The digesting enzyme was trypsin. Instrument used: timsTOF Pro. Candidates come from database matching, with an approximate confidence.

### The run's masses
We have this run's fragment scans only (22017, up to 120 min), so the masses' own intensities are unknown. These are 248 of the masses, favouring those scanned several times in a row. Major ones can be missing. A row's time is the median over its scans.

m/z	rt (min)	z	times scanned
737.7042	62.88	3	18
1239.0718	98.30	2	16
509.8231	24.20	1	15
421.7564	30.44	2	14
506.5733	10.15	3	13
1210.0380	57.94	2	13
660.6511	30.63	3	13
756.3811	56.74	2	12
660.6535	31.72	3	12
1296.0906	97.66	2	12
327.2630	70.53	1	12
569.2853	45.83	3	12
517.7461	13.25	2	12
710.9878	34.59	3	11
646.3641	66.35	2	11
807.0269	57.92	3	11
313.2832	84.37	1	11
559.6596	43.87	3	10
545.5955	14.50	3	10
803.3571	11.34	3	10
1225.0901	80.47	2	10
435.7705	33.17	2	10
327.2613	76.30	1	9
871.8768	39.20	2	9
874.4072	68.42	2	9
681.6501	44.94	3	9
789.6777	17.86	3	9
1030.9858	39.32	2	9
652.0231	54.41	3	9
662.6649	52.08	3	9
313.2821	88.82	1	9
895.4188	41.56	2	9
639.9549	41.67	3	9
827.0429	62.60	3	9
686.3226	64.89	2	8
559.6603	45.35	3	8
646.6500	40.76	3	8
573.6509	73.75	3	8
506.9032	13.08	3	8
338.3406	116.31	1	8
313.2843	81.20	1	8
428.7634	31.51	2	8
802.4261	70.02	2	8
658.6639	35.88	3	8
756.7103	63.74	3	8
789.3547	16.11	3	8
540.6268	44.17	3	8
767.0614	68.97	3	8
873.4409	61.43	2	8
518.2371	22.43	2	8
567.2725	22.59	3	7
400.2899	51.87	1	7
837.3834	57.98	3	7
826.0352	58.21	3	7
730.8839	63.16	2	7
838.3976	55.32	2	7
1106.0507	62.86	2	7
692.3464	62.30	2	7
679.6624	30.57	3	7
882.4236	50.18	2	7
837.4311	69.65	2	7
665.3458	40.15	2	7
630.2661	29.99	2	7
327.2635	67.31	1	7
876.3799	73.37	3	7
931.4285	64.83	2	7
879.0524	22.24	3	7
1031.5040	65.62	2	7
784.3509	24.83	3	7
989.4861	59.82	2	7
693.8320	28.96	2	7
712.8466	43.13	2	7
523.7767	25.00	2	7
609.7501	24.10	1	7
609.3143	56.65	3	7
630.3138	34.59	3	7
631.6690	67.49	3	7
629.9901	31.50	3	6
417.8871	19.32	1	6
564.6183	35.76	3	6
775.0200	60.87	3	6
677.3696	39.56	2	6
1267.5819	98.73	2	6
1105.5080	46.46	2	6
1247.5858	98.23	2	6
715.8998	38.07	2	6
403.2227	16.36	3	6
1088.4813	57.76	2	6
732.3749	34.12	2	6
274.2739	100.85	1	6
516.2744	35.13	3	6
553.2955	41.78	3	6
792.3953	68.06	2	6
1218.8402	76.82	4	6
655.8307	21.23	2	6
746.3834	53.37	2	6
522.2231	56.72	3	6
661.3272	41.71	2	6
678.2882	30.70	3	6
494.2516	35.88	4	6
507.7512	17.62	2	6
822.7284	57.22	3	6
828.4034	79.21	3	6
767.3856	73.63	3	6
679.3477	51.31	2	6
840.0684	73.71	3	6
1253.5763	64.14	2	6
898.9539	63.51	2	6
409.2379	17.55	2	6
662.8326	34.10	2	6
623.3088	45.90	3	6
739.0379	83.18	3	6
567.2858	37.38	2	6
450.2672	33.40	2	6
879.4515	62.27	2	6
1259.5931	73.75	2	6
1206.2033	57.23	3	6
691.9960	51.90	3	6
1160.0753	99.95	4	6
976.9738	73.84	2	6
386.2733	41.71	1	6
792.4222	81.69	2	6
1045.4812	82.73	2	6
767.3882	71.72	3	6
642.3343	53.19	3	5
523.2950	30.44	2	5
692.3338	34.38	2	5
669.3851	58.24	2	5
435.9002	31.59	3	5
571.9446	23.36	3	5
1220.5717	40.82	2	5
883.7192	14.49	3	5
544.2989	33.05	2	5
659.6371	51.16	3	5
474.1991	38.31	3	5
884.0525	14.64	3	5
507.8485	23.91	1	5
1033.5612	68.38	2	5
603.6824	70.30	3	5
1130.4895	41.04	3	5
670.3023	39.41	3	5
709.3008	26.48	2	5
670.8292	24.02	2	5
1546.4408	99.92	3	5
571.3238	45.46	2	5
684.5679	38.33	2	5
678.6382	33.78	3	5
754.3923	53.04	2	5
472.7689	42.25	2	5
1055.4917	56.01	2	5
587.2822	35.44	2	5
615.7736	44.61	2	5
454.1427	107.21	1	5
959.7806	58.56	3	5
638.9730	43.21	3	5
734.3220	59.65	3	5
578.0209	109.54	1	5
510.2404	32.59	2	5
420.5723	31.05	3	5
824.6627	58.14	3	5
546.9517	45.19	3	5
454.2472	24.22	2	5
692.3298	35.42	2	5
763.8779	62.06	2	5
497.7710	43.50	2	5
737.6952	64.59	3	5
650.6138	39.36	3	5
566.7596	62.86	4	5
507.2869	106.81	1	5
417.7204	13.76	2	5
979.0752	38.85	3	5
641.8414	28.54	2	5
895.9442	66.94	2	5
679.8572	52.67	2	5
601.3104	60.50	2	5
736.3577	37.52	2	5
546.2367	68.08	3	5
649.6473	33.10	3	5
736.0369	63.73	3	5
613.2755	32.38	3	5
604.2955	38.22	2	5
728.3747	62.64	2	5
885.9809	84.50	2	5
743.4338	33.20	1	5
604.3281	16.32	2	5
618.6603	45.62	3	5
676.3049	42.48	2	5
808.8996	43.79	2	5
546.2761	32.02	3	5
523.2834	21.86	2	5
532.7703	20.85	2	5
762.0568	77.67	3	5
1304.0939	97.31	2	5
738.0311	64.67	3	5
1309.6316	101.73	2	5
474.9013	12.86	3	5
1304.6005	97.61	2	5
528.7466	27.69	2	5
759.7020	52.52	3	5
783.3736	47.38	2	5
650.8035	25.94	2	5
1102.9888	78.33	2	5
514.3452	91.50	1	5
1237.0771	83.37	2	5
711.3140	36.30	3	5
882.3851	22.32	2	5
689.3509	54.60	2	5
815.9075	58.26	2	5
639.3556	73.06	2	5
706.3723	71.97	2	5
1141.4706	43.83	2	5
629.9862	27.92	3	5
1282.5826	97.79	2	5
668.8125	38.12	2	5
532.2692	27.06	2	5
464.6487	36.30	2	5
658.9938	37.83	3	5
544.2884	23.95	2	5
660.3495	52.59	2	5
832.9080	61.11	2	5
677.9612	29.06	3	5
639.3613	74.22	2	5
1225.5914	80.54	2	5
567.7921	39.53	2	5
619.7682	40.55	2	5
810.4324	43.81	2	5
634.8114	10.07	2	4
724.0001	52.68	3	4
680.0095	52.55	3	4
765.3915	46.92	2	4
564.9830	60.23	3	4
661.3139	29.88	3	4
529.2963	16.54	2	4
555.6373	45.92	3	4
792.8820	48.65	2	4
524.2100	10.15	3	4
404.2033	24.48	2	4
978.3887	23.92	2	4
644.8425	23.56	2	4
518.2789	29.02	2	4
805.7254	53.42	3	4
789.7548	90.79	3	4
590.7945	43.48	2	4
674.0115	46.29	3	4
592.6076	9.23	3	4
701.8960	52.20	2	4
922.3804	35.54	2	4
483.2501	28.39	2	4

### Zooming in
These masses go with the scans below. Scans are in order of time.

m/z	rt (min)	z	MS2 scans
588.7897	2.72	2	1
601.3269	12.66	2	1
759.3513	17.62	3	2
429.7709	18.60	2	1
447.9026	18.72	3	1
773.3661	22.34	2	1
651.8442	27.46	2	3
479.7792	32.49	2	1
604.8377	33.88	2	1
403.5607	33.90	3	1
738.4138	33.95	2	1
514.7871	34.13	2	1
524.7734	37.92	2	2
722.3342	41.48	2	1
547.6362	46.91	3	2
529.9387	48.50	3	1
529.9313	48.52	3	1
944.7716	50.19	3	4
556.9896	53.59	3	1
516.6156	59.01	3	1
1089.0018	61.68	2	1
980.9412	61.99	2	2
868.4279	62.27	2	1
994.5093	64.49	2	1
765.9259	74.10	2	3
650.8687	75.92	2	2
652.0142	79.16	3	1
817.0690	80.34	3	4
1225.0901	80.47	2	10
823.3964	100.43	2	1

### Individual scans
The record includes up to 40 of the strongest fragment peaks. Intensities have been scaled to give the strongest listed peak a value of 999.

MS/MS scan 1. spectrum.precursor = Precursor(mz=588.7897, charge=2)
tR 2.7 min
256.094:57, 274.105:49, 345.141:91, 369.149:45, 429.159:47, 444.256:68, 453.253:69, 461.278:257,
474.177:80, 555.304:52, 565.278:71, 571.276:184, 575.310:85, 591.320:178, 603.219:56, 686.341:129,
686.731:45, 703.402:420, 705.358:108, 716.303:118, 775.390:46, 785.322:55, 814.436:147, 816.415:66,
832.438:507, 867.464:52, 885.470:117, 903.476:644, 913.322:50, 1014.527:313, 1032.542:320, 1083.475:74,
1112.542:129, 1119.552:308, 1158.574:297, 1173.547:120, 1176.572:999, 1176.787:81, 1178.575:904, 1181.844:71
Assignment: GSEAELESARK - 99%
What each peak is:
461.278  y(4)
703.402  y(6) +LE
832.438  y(7) +E
903.476  y(8) +A
1119.552  y(10) +SE
274.105  b(3) +GSE
345.141  b(4) +A
474.177  b(5) +E
716.303  b(7) +LE
444.256  y(4)-17
814.436  y(7)-18
885.470  y(8)-18
1014.527  y(9)-18
256.094  b(3)-18
785.322  b(8)-18
1176.572  prec

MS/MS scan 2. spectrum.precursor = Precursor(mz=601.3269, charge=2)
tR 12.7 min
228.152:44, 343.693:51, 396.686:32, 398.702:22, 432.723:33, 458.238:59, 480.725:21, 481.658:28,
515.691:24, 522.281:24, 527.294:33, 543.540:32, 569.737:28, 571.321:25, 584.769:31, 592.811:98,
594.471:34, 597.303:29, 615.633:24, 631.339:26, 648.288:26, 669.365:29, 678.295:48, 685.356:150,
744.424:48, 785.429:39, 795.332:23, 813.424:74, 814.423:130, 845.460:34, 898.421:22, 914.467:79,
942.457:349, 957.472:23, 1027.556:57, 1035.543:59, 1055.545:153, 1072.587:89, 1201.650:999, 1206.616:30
Assignment: ARETLNQELK - 99%
What each peak is:
631.339  y(5)
744.424  y(6) +L
845.460  y(7) +T
458.238  b(4)
571.321  b(5) +L
685.356  b(6) +N
813.424  b(7) +Q
942.457  b(8) +E
1055.545  b(9) +L
957.472  y(8)-17
398.702  b(7)-17(2+)
785.429  a(7)
914.467  a(8)
1027.556  a(9)
592.811  prec-17(2+)
1201.650  prec

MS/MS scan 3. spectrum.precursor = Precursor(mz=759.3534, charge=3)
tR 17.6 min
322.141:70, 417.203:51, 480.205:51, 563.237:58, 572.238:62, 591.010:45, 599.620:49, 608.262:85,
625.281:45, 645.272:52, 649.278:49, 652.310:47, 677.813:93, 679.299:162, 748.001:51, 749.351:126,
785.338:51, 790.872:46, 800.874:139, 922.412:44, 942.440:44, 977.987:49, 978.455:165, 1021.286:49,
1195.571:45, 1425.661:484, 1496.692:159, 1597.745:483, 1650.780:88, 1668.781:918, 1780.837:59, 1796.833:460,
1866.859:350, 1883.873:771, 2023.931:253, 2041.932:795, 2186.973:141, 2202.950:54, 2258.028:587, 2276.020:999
Assignment: AYSASQATAASNAASSSRSTSGSR - 90%
What each peak is:
677.813  y(14)(2+)
1425.661  y(15) +A
1496.692  y(16) +A
1597.745  y(17) +T
1668.781  y(18) +A
1796.833  y(19) +Q
1883.873  y(20) +S
942.440  y(20)(2+)
652.310  y(21)(3+) +A
2041.932  y(22) +S
322.141  b(3) +AYS
480.205  b(5) +AS
608.262  b(6) +Q
679.299  b(7) +A
922.412  b(10) +TAA
1650.780  y(18)-18
1866.859  y(20)-17
2023.931  y(22)-18
2186.973  y(23)-18
2276.020  prec

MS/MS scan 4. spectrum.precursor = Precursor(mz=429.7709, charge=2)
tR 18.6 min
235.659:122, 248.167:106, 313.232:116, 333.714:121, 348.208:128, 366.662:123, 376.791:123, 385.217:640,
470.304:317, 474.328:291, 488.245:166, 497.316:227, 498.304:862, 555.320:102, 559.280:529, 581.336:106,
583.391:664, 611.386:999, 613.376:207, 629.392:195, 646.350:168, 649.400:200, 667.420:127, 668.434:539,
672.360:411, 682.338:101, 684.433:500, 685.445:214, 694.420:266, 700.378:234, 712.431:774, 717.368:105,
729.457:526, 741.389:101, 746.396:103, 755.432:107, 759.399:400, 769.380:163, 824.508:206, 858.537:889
Assignment: LRDLLTK - 50%
What each peak is:
474.328  y(4)
385.217  b(3) +LRD
498.304  b(4) +L
611.386  b(5) +L
712.431  b(6) +T
694.420  b(6)-18
348.208  b(6)-17(2+)
470.304  a(4)
583.391  a(5)
858.537  prec

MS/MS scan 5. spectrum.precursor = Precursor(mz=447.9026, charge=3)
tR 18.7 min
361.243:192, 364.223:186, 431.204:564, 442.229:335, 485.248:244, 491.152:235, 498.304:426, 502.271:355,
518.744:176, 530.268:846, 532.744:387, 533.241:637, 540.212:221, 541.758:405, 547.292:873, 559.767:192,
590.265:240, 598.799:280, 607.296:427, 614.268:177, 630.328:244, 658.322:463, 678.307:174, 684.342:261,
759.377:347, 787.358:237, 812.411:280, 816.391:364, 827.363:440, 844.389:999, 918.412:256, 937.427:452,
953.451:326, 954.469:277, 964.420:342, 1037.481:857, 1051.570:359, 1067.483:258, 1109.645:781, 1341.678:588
Assignment: (pyro)-QYRVQEGHTLK - 99%
What each peak is:
361.243  y(3) +TLK
498.304  y(4) +H
812.411  y(7) +QEG
431.204  b(3) +(pyro)-QYR
530.268  b(4) +V
658.322  b(5) +Q
787.358  b(6) +E
844.389  b(7) +G
541.758  b(9)(2+) +HT
827.363  b(7)-17
964.420  b(8)-17
532.744  b(9)-18(2+)
533.241  b(9)-17(2+)
502.271  a(4)
630.328  a(5)
759.377  a(6)
816.391  a(7)
442.229  prec-17(3+)
1341.678  prec
547.292  internal-YRVQ

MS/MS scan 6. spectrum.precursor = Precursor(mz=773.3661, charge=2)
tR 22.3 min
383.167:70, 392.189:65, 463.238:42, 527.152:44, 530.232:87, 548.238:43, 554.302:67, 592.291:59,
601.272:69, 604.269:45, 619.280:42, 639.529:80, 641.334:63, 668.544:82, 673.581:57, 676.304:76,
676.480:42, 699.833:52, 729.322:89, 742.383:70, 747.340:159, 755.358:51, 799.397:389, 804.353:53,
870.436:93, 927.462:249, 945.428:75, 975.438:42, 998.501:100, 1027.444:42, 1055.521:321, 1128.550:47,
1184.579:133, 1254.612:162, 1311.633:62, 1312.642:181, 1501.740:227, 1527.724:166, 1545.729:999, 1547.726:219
Assignment: FSGAGAGAGAGTSGPAGPR - 99%
What each peak is:
554.302  y(6)
641.334  y(7) +S
742.383  y(8) +T
799.397  y(9) +G
870.436  y(10) +A
927.462  y(11) +G
998.501  y(12) +A
1055.521  y(13) +G
592.291  y(15)(2+) +GA
1254.612  y(16) +A
1311.633  y(17) +G
699.833  y(18)(2+) +S
548.238  b(7)
619.280  b(8) +A
676.304  b(9) +G
747.340  b(10) +A
804.353  b(11) +G
530.232  b(7)-18
601.272  b(8)-18
729.322  b(10)-18
1545.729  prec

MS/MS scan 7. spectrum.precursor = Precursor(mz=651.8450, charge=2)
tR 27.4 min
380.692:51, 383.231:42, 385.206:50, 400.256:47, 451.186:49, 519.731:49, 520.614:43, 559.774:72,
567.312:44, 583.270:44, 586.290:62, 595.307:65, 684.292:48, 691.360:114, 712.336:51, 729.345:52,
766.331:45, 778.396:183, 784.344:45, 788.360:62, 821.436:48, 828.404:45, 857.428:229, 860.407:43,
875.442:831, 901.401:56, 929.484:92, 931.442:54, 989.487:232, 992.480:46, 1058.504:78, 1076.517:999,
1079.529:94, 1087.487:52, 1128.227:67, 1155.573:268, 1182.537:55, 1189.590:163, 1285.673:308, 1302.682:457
Assignment: ILSNPSLSSEQK - 99%
What each peak is:
691.360  y(6)
778.396  y(7) +S
875.442  y(8) +P
989.487  y(9) +N
1076.517  y(10) +S
1189.590  y(11) +L
595.307  y(11)(2+)
380.692  y(7)-18(2+)
857.428  y(8)-18
1058.504  y(10)-18
586.290  y(11)-18(2+)
1302.682  prec
385.206  internal-PSLS

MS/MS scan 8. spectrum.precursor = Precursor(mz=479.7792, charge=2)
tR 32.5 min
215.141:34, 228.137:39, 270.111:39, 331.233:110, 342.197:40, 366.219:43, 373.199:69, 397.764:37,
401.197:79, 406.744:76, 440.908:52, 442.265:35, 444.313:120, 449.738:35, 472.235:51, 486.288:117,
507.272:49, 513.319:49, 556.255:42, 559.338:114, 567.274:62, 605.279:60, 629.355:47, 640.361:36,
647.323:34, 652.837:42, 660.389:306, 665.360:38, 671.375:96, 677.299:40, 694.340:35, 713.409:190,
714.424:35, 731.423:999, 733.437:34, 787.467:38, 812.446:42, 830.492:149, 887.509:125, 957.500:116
Assignment: AGVATDIIAK - 99%
What each peak is:
331.233  y(3) +IAK
444.313  y(4) +I
559.338  y(5) +D
660.389  y(6) +T
731.423  y(7) +A
366.219  y(7)(2+)
830.492  y(8) +V
887.509  y(9) +G
228.137  b(3) +AGV
812.446  b(9)
713.409  y(7)-18
406.744  y(8)-18(2+)
342.197  internal-DII
401.197  internal-ATDI

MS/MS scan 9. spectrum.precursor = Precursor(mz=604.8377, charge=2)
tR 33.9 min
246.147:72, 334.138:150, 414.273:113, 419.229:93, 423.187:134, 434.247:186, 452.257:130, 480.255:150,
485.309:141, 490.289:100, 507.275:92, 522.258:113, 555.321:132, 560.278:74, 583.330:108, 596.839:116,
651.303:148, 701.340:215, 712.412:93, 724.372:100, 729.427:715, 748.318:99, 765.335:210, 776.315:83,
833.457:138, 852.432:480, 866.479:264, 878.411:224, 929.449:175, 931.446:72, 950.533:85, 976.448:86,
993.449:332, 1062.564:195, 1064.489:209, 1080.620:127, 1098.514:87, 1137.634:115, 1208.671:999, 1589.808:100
Assignment: AGTLHPFAGPIK - 99%
What each peak is:
414.273  y(4)
485.309  y(5) +A
729.427  y(7) +PF
866.479  y(8) +H
490.289  y(9)(2+) +L
1080.620  y(10) +T
1137.634  y(11) +G
480.255  b(5)
724.372  b(7) +PF
852.432  b(9) +AG
1062.564  b(11) +PI
712.412  y(7)-17
452.257  a(5)
1208.671  prec

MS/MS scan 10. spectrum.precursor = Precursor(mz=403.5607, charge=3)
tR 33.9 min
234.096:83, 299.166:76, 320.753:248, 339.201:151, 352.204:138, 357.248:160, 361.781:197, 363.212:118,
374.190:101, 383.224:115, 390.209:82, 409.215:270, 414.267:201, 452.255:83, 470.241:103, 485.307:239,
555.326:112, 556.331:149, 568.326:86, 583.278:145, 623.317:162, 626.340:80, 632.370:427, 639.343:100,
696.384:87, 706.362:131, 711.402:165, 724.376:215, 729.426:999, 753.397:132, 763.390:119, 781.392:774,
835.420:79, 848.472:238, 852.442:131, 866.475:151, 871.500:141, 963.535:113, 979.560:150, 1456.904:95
The same neutral mass as scan 9, at another charge and at about the same time. The peaks in common include scan 9's b(7), b(9), y(4), y(5), y(7) and y(8).
Assignment: AGTLHPFAGPIK - 99%
What each peak is:
357.248  y(3) +PIK
414.267  y(4) +G
485.307  y(5) +A
632.370  y(6) +F
729.426  y(7) +P
866.475  y(8) +H
979.560  y(9) +L
724.376  b(7)
852.442  b(9) +AG
706.362  b(7)-18
696.384  a(7)
339.201  internal-AGPI
409.215  internal-GTLH
470.241  internal-PFAGP

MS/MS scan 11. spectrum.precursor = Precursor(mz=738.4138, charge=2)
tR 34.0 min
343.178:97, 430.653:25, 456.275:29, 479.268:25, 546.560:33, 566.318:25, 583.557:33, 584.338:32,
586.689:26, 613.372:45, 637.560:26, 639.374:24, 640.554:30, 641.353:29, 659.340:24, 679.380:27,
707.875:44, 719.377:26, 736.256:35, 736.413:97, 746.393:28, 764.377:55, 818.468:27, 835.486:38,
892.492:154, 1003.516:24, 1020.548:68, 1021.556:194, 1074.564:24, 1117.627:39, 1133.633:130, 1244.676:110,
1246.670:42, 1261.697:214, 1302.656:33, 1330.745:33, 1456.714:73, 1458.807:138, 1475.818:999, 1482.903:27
Assignment: TLQLQGVGYRAAAK - 99%
What each peak is:
679.380  y(6)
736.413  y(7) +G
835.486  y(8) +V
892.492  y(9) +G
1020.548  y(10) +Q
1133.633  y(11) +L
1261.697  y(12) +Q
456.275  b(4)
584.338  b(5) +Q
641.353  b(6) +G
719.377  y(7)-17
818.468  y(8)-17
1003.516  y(10)-17
1244.676  y(12)-17
566.318  b(5)-18
1475.818  prec

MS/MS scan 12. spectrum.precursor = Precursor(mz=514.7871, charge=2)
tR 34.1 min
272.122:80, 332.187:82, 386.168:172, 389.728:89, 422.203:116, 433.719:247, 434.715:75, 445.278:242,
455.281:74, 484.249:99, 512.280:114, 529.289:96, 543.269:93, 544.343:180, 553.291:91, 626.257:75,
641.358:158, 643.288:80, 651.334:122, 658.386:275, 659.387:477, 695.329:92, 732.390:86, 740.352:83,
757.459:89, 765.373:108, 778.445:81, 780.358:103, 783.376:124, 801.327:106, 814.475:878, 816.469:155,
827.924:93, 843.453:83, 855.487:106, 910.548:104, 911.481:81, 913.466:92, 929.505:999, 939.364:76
Assignment: VDGVNVLNAK - 99%
What each peak is:
332.187  y(3) +NAK
445.278  y(4) +L
544.343  y(5) +V
658.386  y(6) +N
757.459  y(7) +V
814.475  y(8) +G
929.505  y(9) +D
272.122  b(3) +VDG
641.358  y(6)-17
911.481  y(9)-18
386.168  internal-DGVN

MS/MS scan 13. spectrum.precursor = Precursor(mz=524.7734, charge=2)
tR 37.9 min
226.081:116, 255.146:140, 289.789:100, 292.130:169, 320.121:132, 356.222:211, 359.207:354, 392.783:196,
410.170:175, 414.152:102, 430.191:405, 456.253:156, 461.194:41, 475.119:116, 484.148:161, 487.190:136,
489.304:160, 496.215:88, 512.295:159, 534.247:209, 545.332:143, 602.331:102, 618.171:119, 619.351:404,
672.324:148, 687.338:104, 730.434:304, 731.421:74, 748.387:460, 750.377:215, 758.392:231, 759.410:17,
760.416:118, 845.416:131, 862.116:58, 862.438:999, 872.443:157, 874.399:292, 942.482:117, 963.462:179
Assignment: SVNEFLSPR - 98%
What each peak is:
359.207  y(3) +SPR
619.351  y(5) +FL
748.387  y(6) +E
862.438  y(7) +N
430.191  b(4)
255.146  y(2)-17
602.331  y(5)-17
845.416  y(7)-17
672.324  b(6)-18

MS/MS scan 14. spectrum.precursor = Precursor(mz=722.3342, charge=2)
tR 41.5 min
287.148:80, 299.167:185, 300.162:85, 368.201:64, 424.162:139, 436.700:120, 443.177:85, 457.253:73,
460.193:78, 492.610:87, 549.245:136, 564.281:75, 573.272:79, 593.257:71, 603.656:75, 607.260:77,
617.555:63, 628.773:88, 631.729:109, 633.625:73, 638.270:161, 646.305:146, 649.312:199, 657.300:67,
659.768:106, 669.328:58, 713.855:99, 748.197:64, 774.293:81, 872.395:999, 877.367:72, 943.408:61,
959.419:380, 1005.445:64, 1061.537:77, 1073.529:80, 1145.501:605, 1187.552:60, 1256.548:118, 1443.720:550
Assignment: GLQWSPEPSEADK - 99%
What each peak is:
549.245  y(5)
646.305  y(6) +P
872.395  y(8) +PE
436.700  y(8)(2+)
959.419  y(9) +S
1145.501  y(10) +W
299.167  b(3) +GLQ
669.328  b(6) +WSP
1256.548  y(11)-17
628.773  y(11)-17(2+)

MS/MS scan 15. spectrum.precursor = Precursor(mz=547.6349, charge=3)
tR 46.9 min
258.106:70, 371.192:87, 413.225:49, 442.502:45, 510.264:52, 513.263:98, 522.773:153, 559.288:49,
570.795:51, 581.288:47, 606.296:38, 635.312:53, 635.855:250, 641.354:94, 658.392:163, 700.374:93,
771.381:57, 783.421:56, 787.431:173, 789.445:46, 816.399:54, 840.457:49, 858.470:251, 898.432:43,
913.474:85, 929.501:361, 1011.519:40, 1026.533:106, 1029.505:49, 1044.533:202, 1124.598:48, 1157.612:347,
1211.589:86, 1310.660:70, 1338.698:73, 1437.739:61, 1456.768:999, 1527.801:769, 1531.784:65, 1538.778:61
Assignment: LAGEILDAAEGRGAAVK - 99%
What each peak is:
658.392  y(7)
787.431  y(8) +E
858.470  y(9) +A
929.501  y(10) +A
1044.533  y(11) +D
522.773  y(11)(2+)
1157.612  y(12) +L
635.855  y(13)(2+) +I
700.374  y(14)(2+) +E
1456.768  y(15) +G
1527.801  y(16) +A
371.192  b(4)
783.421  b(8)
840.457  y(9)-18
1026.533  y(11)-18
570.795  y(12)-17(2+)
258.106  internal-AGE

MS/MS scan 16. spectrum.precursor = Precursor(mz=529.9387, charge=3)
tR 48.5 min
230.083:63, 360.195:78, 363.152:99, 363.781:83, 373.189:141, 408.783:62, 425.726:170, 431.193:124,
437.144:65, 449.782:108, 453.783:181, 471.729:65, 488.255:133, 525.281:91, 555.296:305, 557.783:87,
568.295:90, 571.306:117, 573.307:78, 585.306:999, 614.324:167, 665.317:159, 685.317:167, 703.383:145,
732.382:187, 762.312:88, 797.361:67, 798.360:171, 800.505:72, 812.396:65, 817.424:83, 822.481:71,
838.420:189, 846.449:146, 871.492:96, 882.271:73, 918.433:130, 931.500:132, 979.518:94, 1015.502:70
Assignment: VIC(cam)TVPGEFPGAGQR - 99%
What each peak is:
360.195  y(3) +GQR
488.255  y(5) +GA
585.306  y(6) +P
732.382  y(7) +F
918.433  y(9) +GE
1015.502  y(10) +P
557.783  y(11)(2+) +V
373.189  b(3) +VIC(cam)
573.307  b(5) +TV
568.295  y(6)-17
555.296  b(5)-18
838.420  b(8)-18
431.193  internal-PGEF

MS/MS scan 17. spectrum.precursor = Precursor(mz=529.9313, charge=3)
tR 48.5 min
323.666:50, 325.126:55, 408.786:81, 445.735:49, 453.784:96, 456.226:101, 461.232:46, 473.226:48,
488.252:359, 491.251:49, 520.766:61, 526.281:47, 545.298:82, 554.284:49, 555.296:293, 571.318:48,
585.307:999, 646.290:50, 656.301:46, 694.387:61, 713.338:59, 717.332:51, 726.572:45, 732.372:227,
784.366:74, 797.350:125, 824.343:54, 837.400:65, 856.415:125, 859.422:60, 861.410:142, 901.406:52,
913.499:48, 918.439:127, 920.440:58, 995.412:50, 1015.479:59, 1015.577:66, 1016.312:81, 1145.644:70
The same precursor as scan 16 and at about the same time. The peaks in common include scan 16's y(5), y(6), y(7), y(9) and y(10).
Assignment: VIC(cam)TVPGEFPGAGQR - 90%
What each peak is:
488.252  y(5)
585.307  y(6) +P
732.372  y(7) +F
861.410  y(8) +E
918.439  y(9) +G
1015.479  y(10) +P
856.415  b(8)
901.406  y(9)-17
456.226  b(4)-18
555.296  b(5)-18

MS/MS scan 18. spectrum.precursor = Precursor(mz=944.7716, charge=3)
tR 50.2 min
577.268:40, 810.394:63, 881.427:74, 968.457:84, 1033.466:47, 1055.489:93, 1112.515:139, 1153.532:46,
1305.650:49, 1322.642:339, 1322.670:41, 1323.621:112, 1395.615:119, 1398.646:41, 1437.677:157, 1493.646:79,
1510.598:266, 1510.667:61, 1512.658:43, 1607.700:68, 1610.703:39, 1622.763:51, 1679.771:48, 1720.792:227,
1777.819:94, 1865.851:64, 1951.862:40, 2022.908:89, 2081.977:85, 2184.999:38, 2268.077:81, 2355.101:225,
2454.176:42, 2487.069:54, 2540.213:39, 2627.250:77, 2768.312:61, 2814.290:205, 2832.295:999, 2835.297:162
Assignment: GM(ox)SSVSSVRM(ox)VGNADPIGSSAYNDALSK - 99%
What each peak is:
810.394  y(7)
881.427  y(8) +A
968.457  y(9) +S
1055.489  y(10) +S
1112.515  y(11) +G
1322.670  y(13) +PI
1437.677  y(14) +D
1622.763  y(16) +NA
1679.771  y(17) +G
2081.977  y(20) +RM(ox)V
2268.077  y(22) +SV
2355.101  y(23) +S
2454.176  y(24) +V
1153.532  b(11)
577.268  b(11)(2+)
1395.615  b(14) +GNA
1510.667  b(15) +D
1607.700  b(16) +P
1720.792  b(17) +I
1777.819  b(18) +G
1951.862  b(20) +SS
2022.908  b(21) +A
1493.646  b(15)-17
2832.295  prec

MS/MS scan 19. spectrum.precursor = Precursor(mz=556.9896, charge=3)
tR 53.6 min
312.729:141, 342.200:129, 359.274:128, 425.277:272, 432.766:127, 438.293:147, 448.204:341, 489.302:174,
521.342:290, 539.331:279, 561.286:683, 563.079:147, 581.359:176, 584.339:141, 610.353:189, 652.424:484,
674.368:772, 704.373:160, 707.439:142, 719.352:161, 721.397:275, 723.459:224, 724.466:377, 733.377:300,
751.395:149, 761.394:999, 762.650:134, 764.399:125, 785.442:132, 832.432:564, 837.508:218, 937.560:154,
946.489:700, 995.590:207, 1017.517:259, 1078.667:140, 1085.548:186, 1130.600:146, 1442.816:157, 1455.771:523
Assignment: VKPLTLANASLIDEGK - 99%
What each peak is:
448.204  y(4)
561.286  y(5) +I
674.368  y(6) +L
761.394  y(7) +S
832.432  y(8) +A
946.489  y(9) +N
1017.517  y(10) +A
1130.600  y(11) +L
721.397  y(14)(2+) +PLT
785.442  y(15)(2+) +K
837.508  b(8)
995.590  b(10) +AS
521.342  b(5)-18
489.302  b(10)-18(2+)
342.200  internal-LID
425.277  internal-PLTL
610.353  internal-PLTLAN

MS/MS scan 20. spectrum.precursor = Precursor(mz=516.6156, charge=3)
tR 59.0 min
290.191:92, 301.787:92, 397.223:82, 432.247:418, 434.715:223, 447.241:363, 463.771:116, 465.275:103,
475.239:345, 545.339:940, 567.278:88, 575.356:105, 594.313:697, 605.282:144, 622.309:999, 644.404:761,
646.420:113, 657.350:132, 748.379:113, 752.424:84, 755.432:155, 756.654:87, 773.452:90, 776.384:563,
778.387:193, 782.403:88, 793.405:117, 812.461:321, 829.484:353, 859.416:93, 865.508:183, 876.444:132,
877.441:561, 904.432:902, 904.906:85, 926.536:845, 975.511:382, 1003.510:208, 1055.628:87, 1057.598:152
Assignment: RGNFFPGQVISIGR - 90%
What each peak is:
432.247  y(4)
545.339  y(5) +I
644.404  y(6) +V
829.484  y(8) +GQ
926.536  y(9) +P
463.771  y(9)(2+)
475.239  b(4)
622.309  b(5) +F
776.384  b(7) +PG
904.432  b(8) +Q
1003.510  b(9) +V
755.432  y(7)-17
812.461  y(8)-17
605.282  b(5)-17
447.241  a(4)
594.313  a(5)
876.444  a(8)
975.511  a(9)

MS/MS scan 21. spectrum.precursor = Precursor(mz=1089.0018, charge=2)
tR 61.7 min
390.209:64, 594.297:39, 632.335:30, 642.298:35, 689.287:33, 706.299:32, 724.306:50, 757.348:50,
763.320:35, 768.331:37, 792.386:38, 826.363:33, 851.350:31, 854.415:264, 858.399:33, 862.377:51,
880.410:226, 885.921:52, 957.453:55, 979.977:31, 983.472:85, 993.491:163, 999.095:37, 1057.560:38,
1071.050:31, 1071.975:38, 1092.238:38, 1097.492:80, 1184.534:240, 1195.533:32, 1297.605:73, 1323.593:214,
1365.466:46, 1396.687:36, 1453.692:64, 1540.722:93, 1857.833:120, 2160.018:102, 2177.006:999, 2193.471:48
Assignment: GYVSTESGVLSDQPYGFNTR - 99%
What each peak is:
390.209  y(3) +NTR
594.297  y(5) +GF
757.348  y(6) +Y
854.415  y(7) +P
1097.492  y(9) +DQ
1184.534  y(10) +S
1297.605  y(11) +L
1396.687  y(12) +V
1453.692  y(13) +G
1540.722  y(14) +S
885.921  y(16)(2+) +TE
1857.833  y(17) +S
724.306  b(7)
880.410  b(9) +GV
993.491  b(10) +L
1195.533  b(12) +SD
1323.593  b(13) +Q
706.299  b(7)-18
763.320  b(8)-18
862.377  b(9)-18
2177.006  prec

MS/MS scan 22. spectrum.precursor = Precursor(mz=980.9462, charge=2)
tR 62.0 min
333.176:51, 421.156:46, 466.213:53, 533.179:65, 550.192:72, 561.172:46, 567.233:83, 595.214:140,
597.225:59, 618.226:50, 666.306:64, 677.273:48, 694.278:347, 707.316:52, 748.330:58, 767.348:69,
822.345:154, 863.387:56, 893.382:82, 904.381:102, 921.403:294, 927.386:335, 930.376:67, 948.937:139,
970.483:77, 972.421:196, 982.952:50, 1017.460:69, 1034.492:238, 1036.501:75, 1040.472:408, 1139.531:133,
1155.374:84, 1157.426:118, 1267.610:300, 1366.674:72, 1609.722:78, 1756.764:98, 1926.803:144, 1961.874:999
Assignment: GFM(ox)NEVQVIC(cam)TVM(ox)SADK - 99%
What each peak is:
333.176  y(3) +ADK
567.233  y(5) +M(ox)S
666.306  y(6) +V
767.348  y(7) +T
927.386  y(8) +C(cam)
1040.472  y(9) +I
1139.531  y(10) +V
1267.610  y(11) +Q
1366.674  y(12) +V
1609.722  y(14) +NE
1756.764  y(15) +M(ox)
595.214  b(5)
694.278  b(6) +V
822.345  b(7) +Q
921.403  b(8) +V
1034.492  b(9) +I
863.387  y(8)-64
677.273  b(6)-17
904.381  b(8)-17
1017.460  b(9)-17
948.937  prec-64(2+)
972.421  prec-17(2+)

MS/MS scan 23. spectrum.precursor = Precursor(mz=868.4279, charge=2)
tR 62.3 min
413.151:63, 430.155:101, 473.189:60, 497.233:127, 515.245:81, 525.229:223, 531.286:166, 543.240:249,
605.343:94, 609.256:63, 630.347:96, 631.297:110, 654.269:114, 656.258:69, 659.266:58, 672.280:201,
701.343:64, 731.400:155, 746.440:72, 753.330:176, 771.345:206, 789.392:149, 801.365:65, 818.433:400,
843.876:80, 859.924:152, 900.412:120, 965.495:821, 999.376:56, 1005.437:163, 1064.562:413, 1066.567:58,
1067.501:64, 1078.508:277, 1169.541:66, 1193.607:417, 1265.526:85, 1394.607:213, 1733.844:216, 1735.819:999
Assignment: EGDQIEVFSTVEVQR - 99%
What each peak is:
531.286  y(4)
630.347  y(5) +V
731.400  y(6) +T
818.433  y(7) +S
965.495  y(8) +F
1064.562  y(9) +V
1193.607  y(10) +E
430.155  b(4)
543.240  b(5) +I
672.280  b(6) +E
771.345  b(7) +V
1005.437  b(9) +FS
525.229  b(5)-18
654.269  b(6)-18
753.330  b(7)-18
900.412  b(8)-18
515.245  a(5)

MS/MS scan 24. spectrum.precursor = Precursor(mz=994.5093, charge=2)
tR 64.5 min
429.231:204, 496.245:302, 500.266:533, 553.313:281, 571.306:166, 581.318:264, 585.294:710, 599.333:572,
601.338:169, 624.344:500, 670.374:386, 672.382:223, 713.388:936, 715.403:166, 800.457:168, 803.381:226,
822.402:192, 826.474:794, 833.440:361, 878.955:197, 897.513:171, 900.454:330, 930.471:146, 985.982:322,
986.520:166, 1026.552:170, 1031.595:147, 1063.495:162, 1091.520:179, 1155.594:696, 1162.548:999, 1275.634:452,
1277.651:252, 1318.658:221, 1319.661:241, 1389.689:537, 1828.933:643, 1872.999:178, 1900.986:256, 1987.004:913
Assignment: VTEVAVAYEEAIKPAANAAA - 99%
What each peak is:
585.294  y(7)
713.388  y(8) +K
826.474  y(9) +I
897.513  y(10) +A
1026.552  y(11) +E
1155.594  y(12) +E
1318.658  y(13) +Y
1389.689  y(14) +A
429.231  b(4)
500.266  b(5) +A
599.333  b(6) +V
670.374  b(7) +A
833.440  b(8) +Y
1091.520  b(10) +EE
1162.548  b(11) +A
1275.634  b(12) +I
878.955  b(17)(2+)
581.318  b(6)-18
496.245  internal-PAANAA
1319.661  y(13)+i

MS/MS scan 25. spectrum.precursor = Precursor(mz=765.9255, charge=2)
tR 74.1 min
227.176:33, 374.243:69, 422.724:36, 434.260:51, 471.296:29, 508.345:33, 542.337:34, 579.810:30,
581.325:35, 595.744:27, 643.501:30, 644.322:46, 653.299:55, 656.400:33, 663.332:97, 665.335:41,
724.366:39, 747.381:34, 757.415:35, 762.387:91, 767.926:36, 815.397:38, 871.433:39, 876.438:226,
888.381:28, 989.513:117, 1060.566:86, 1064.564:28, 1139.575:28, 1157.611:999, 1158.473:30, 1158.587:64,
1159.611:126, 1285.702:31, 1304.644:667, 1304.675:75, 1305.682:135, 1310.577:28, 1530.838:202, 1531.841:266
Assignment: not identified

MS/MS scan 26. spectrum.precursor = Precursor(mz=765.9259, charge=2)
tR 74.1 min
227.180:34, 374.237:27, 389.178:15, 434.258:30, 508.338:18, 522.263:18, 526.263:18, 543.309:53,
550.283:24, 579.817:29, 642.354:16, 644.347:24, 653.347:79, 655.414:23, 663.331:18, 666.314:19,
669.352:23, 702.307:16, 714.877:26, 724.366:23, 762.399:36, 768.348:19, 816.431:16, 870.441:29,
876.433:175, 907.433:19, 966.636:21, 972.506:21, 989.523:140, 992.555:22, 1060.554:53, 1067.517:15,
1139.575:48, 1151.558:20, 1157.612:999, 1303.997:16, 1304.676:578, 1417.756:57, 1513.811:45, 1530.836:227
Assignment: LLFGADAELINAQR - 55%
What each peak is:
1304.676  y(12)
1417.756  y(13) +L
374.237  b(3) +LLF
1157.612  b(11)
1139.575  y(11)-18
1530.836  prec

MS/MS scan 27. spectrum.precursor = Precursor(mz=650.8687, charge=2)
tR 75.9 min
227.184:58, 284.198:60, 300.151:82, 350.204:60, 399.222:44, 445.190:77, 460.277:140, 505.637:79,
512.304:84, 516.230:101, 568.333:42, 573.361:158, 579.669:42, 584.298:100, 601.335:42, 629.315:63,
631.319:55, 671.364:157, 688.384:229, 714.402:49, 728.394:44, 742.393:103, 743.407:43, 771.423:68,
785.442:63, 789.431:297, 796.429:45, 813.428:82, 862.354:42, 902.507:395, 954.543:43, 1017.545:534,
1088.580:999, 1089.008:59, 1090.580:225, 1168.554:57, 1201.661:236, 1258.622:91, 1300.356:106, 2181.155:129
Assignment: VIADLTDILAEK - 99%
What each peak is:
460.277  y(4)
573.361  y(5) +I
688.384  y(6) +D
789.431  y(7) +T
902.507  y(8) +L
1017.545  y(9) +D
1088.580  y(10) +A
1201.661  y(11) +I
601.335  y(11)(2+)
284.198  b(3) +VIA
399.222  b(4) +D
512.304  b(5) +L
728.394  b(7) +TD
954.543  b(9) +IL
671.364  y(6)-17
771.423  y(7)-18
445.190  internal-DLTD

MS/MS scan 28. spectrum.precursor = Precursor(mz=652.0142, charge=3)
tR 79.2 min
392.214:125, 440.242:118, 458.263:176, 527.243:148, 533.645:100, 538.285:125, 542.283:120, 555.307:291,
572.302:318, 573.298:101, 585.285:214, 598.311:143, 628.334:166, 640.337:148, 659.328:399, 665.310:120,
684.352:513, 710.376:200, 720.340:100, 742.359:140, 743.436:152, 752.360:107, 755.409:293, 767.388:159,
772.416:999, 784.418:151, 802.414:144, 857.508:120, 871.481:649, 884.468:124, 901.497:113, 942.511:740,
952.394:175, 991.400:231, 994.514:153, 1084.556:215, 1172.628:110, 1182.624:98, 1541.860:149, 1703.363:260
Assignment: VELDQVVTQAVLSNPDVK - 99%
What each peak is:
458.263  y(4)
572.302  y(5) +N
659.328  y(6) +S
772.416  y(7) +L
871.481  y(8) +V
942.511  y(9) +A
538.285  y(15)(3+)
585.285  b(5)
684.352  b(6) +V
884.468  b(8) +VT
1182.624  b(11) +QAV
440.242  y(4)-18
994.514  b(9)-18

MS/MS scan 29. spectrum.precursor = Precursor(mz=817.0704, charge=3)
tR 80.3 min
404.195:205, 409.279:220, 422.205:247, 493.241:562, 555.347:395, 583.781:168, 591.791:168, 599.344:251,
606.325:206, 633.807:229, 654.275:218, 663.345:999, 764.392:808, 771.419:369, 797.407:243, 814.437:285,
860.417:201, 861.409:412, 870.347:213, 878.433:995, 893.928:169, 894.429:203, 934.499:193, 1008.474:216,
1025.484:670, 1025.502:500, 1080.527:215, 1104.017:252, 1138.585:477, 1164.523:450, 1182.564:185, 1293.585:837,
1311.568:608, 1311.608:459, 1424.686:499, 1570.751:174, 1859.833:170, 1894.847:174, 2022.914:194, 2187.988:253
Assignment: LISLQSEYM(ox)TELFNTGIAQM(ox)K - 99%
What each peak is:
422.205  y(3) +QM(ox)K
493.241  y(4) +A
606.325  y(5) +I
663.345  y(6) +G
764.392  y(7) +T
878.433  y(8) +N
1025.502  y(9) +F
1138.585  y(10) +L
1894.847  y(16)
2022.914  y(17) +Q
555.347  b(5)
771.419  b(7) +SE
1182.564  b(10) +YM(ox)T
1311.608  b(11) +E
1424.686  b(12) +L
404.195  y(3)-18
599.344  y(6)-64
814.437  y(8)-64
860.417  y(8)-18
861.409  y(8)-17
1008.474  y(9)-17
409.279  b(4)-18
1293.585  b(11)-18

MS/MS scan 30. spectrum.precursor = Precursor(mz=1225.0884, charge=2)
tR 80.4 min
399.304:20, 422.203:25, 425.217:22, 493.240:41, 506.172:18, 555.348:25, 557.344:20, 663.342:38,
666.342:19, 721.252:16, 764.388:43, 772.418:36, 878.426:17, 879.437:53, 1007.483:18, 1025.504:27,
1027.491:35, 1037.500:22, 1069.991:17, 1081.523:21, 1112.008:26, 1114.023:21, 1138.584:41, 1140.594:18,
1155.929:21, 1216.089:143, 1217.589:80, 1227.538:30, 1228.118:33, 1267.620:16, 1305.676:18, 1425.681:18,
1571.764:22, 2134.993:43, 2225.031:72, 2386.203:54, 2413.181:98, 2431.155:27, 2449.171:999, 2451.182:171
The same neutral mass as scan 29, at another charge and at about the same time. Recurring here: that scan's b(5), y(3), y(4), y(6), y(7), y(8), y(9) and y(10).
Assignment: LISLQSEYM(ox)TELFNTGIAQM(ox)K - 99%
What each peak is:
422.203  y(3) +QM(ox)K
493.240  y(4) +A
663.342  y(6) +GI
764.388  y(7) +T
878.426  y(8) +N
1025.504  y(9) +F
1138.584  y(10) +L
1267.620  y(11) +E
1112.008  y(19)(2+)
555.348  b(5)
1081.523  b(9)
1571.764  b(13)
1007.483  y(9)-18
1216.089  prec-18(2+)
2449.171  prec

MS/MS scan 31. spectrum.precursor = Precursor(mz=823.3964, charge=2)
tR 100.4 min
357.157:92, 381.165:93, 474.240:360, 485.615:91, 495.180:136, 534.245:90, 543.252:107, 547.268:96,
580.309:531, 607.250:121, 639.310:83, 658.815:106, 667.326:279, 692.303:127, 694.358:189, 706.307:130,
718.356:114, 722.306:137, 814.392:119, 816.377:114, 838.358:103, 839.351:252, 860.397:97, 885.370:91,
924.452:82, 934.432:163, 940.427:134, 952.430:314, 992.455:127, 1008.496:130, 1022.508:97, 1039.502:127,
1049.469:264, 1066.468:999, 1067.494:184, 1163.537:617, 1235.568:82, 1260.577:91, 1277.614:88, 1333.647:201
Assignment: NM(ox)LVSYDINPLGFF - 90%
What each peak is:
580.309  y(5)
694.358  y(6) +N
474.240  b(4)
839.351  b(7) +SYD
952.430  b(8) +I
1066.468  b(9) +N
1163.537  b(10) +P
1333.647  b(12) +LG
357.157  b(3)-18
543.252  b(5)-18
934.432  b(8)-18
1049.469  b(9)-17
814.392  prec-18(2+)

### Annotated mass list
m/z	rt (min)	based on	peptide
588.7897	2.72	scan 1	GSEAELESARK
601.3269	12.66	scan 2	ARETLNQELK
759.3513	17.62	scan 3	AYSASQATAASNAASSSRSTSGSR
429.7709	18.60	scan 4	LRDLLTK (only a guess)
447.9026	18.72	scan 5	(pyro)-QYRVQEGHTLK
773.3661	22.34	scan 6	FSGAGAGAGAGTSGPAGPR
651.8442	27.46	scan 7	ILSNPSLSSEQK
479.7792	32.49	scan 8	AGVATDIIAK
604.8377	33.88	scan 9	AGTLHPFAGPIK
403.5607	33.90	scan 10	AGTLHPFAGPIK
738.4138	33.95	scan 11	TLQLQGVGYRAAAK
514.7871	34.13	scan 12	VDGVNVLNAK
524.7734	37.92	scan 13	SVNEFLSPR
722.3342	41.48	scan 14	GLQWSPEPSEADK
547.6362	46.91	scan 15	LAGEILDAAEGRGAAVK
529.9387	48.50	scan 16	VIC(cam)TVPGEFPGAGQR
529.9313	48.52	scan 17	VIC(cam)TVPGEFPGAGQR
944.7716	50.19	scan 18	GM(ox)SSVSSVRM(ox)VGNADPIGSSAYNDALSK
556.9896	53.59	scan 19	VKPLTLANASLIDEGK
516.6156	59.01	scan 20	RGNFFPGQVISIGR
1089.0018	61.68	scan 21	GYVSTESGVLSDQPYGFNTR
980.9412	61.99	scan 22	GFM(ox)NEVQVIC(cam)TVM(ox)SADK
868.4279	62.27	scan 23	EGDQIEVFSTVEVQR
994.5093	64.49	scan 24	VTEVAVAYEEAIKPAANAAA
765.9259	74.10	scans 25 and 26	LLFGADAELINAQR (uncertain)
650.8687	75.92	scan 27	VIADLTDILAEK
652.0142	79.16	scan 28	VELDQVVTQAVLSNPDVK
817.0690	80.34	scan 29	LISLQSEYM(ox)TELFNTGIAQM(ox)K
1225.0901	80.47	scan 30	LISLQSEYM(ox)TELFNTGIAQM(ox)K
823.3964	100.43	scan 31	NM(ox)LVSYDINPLGFF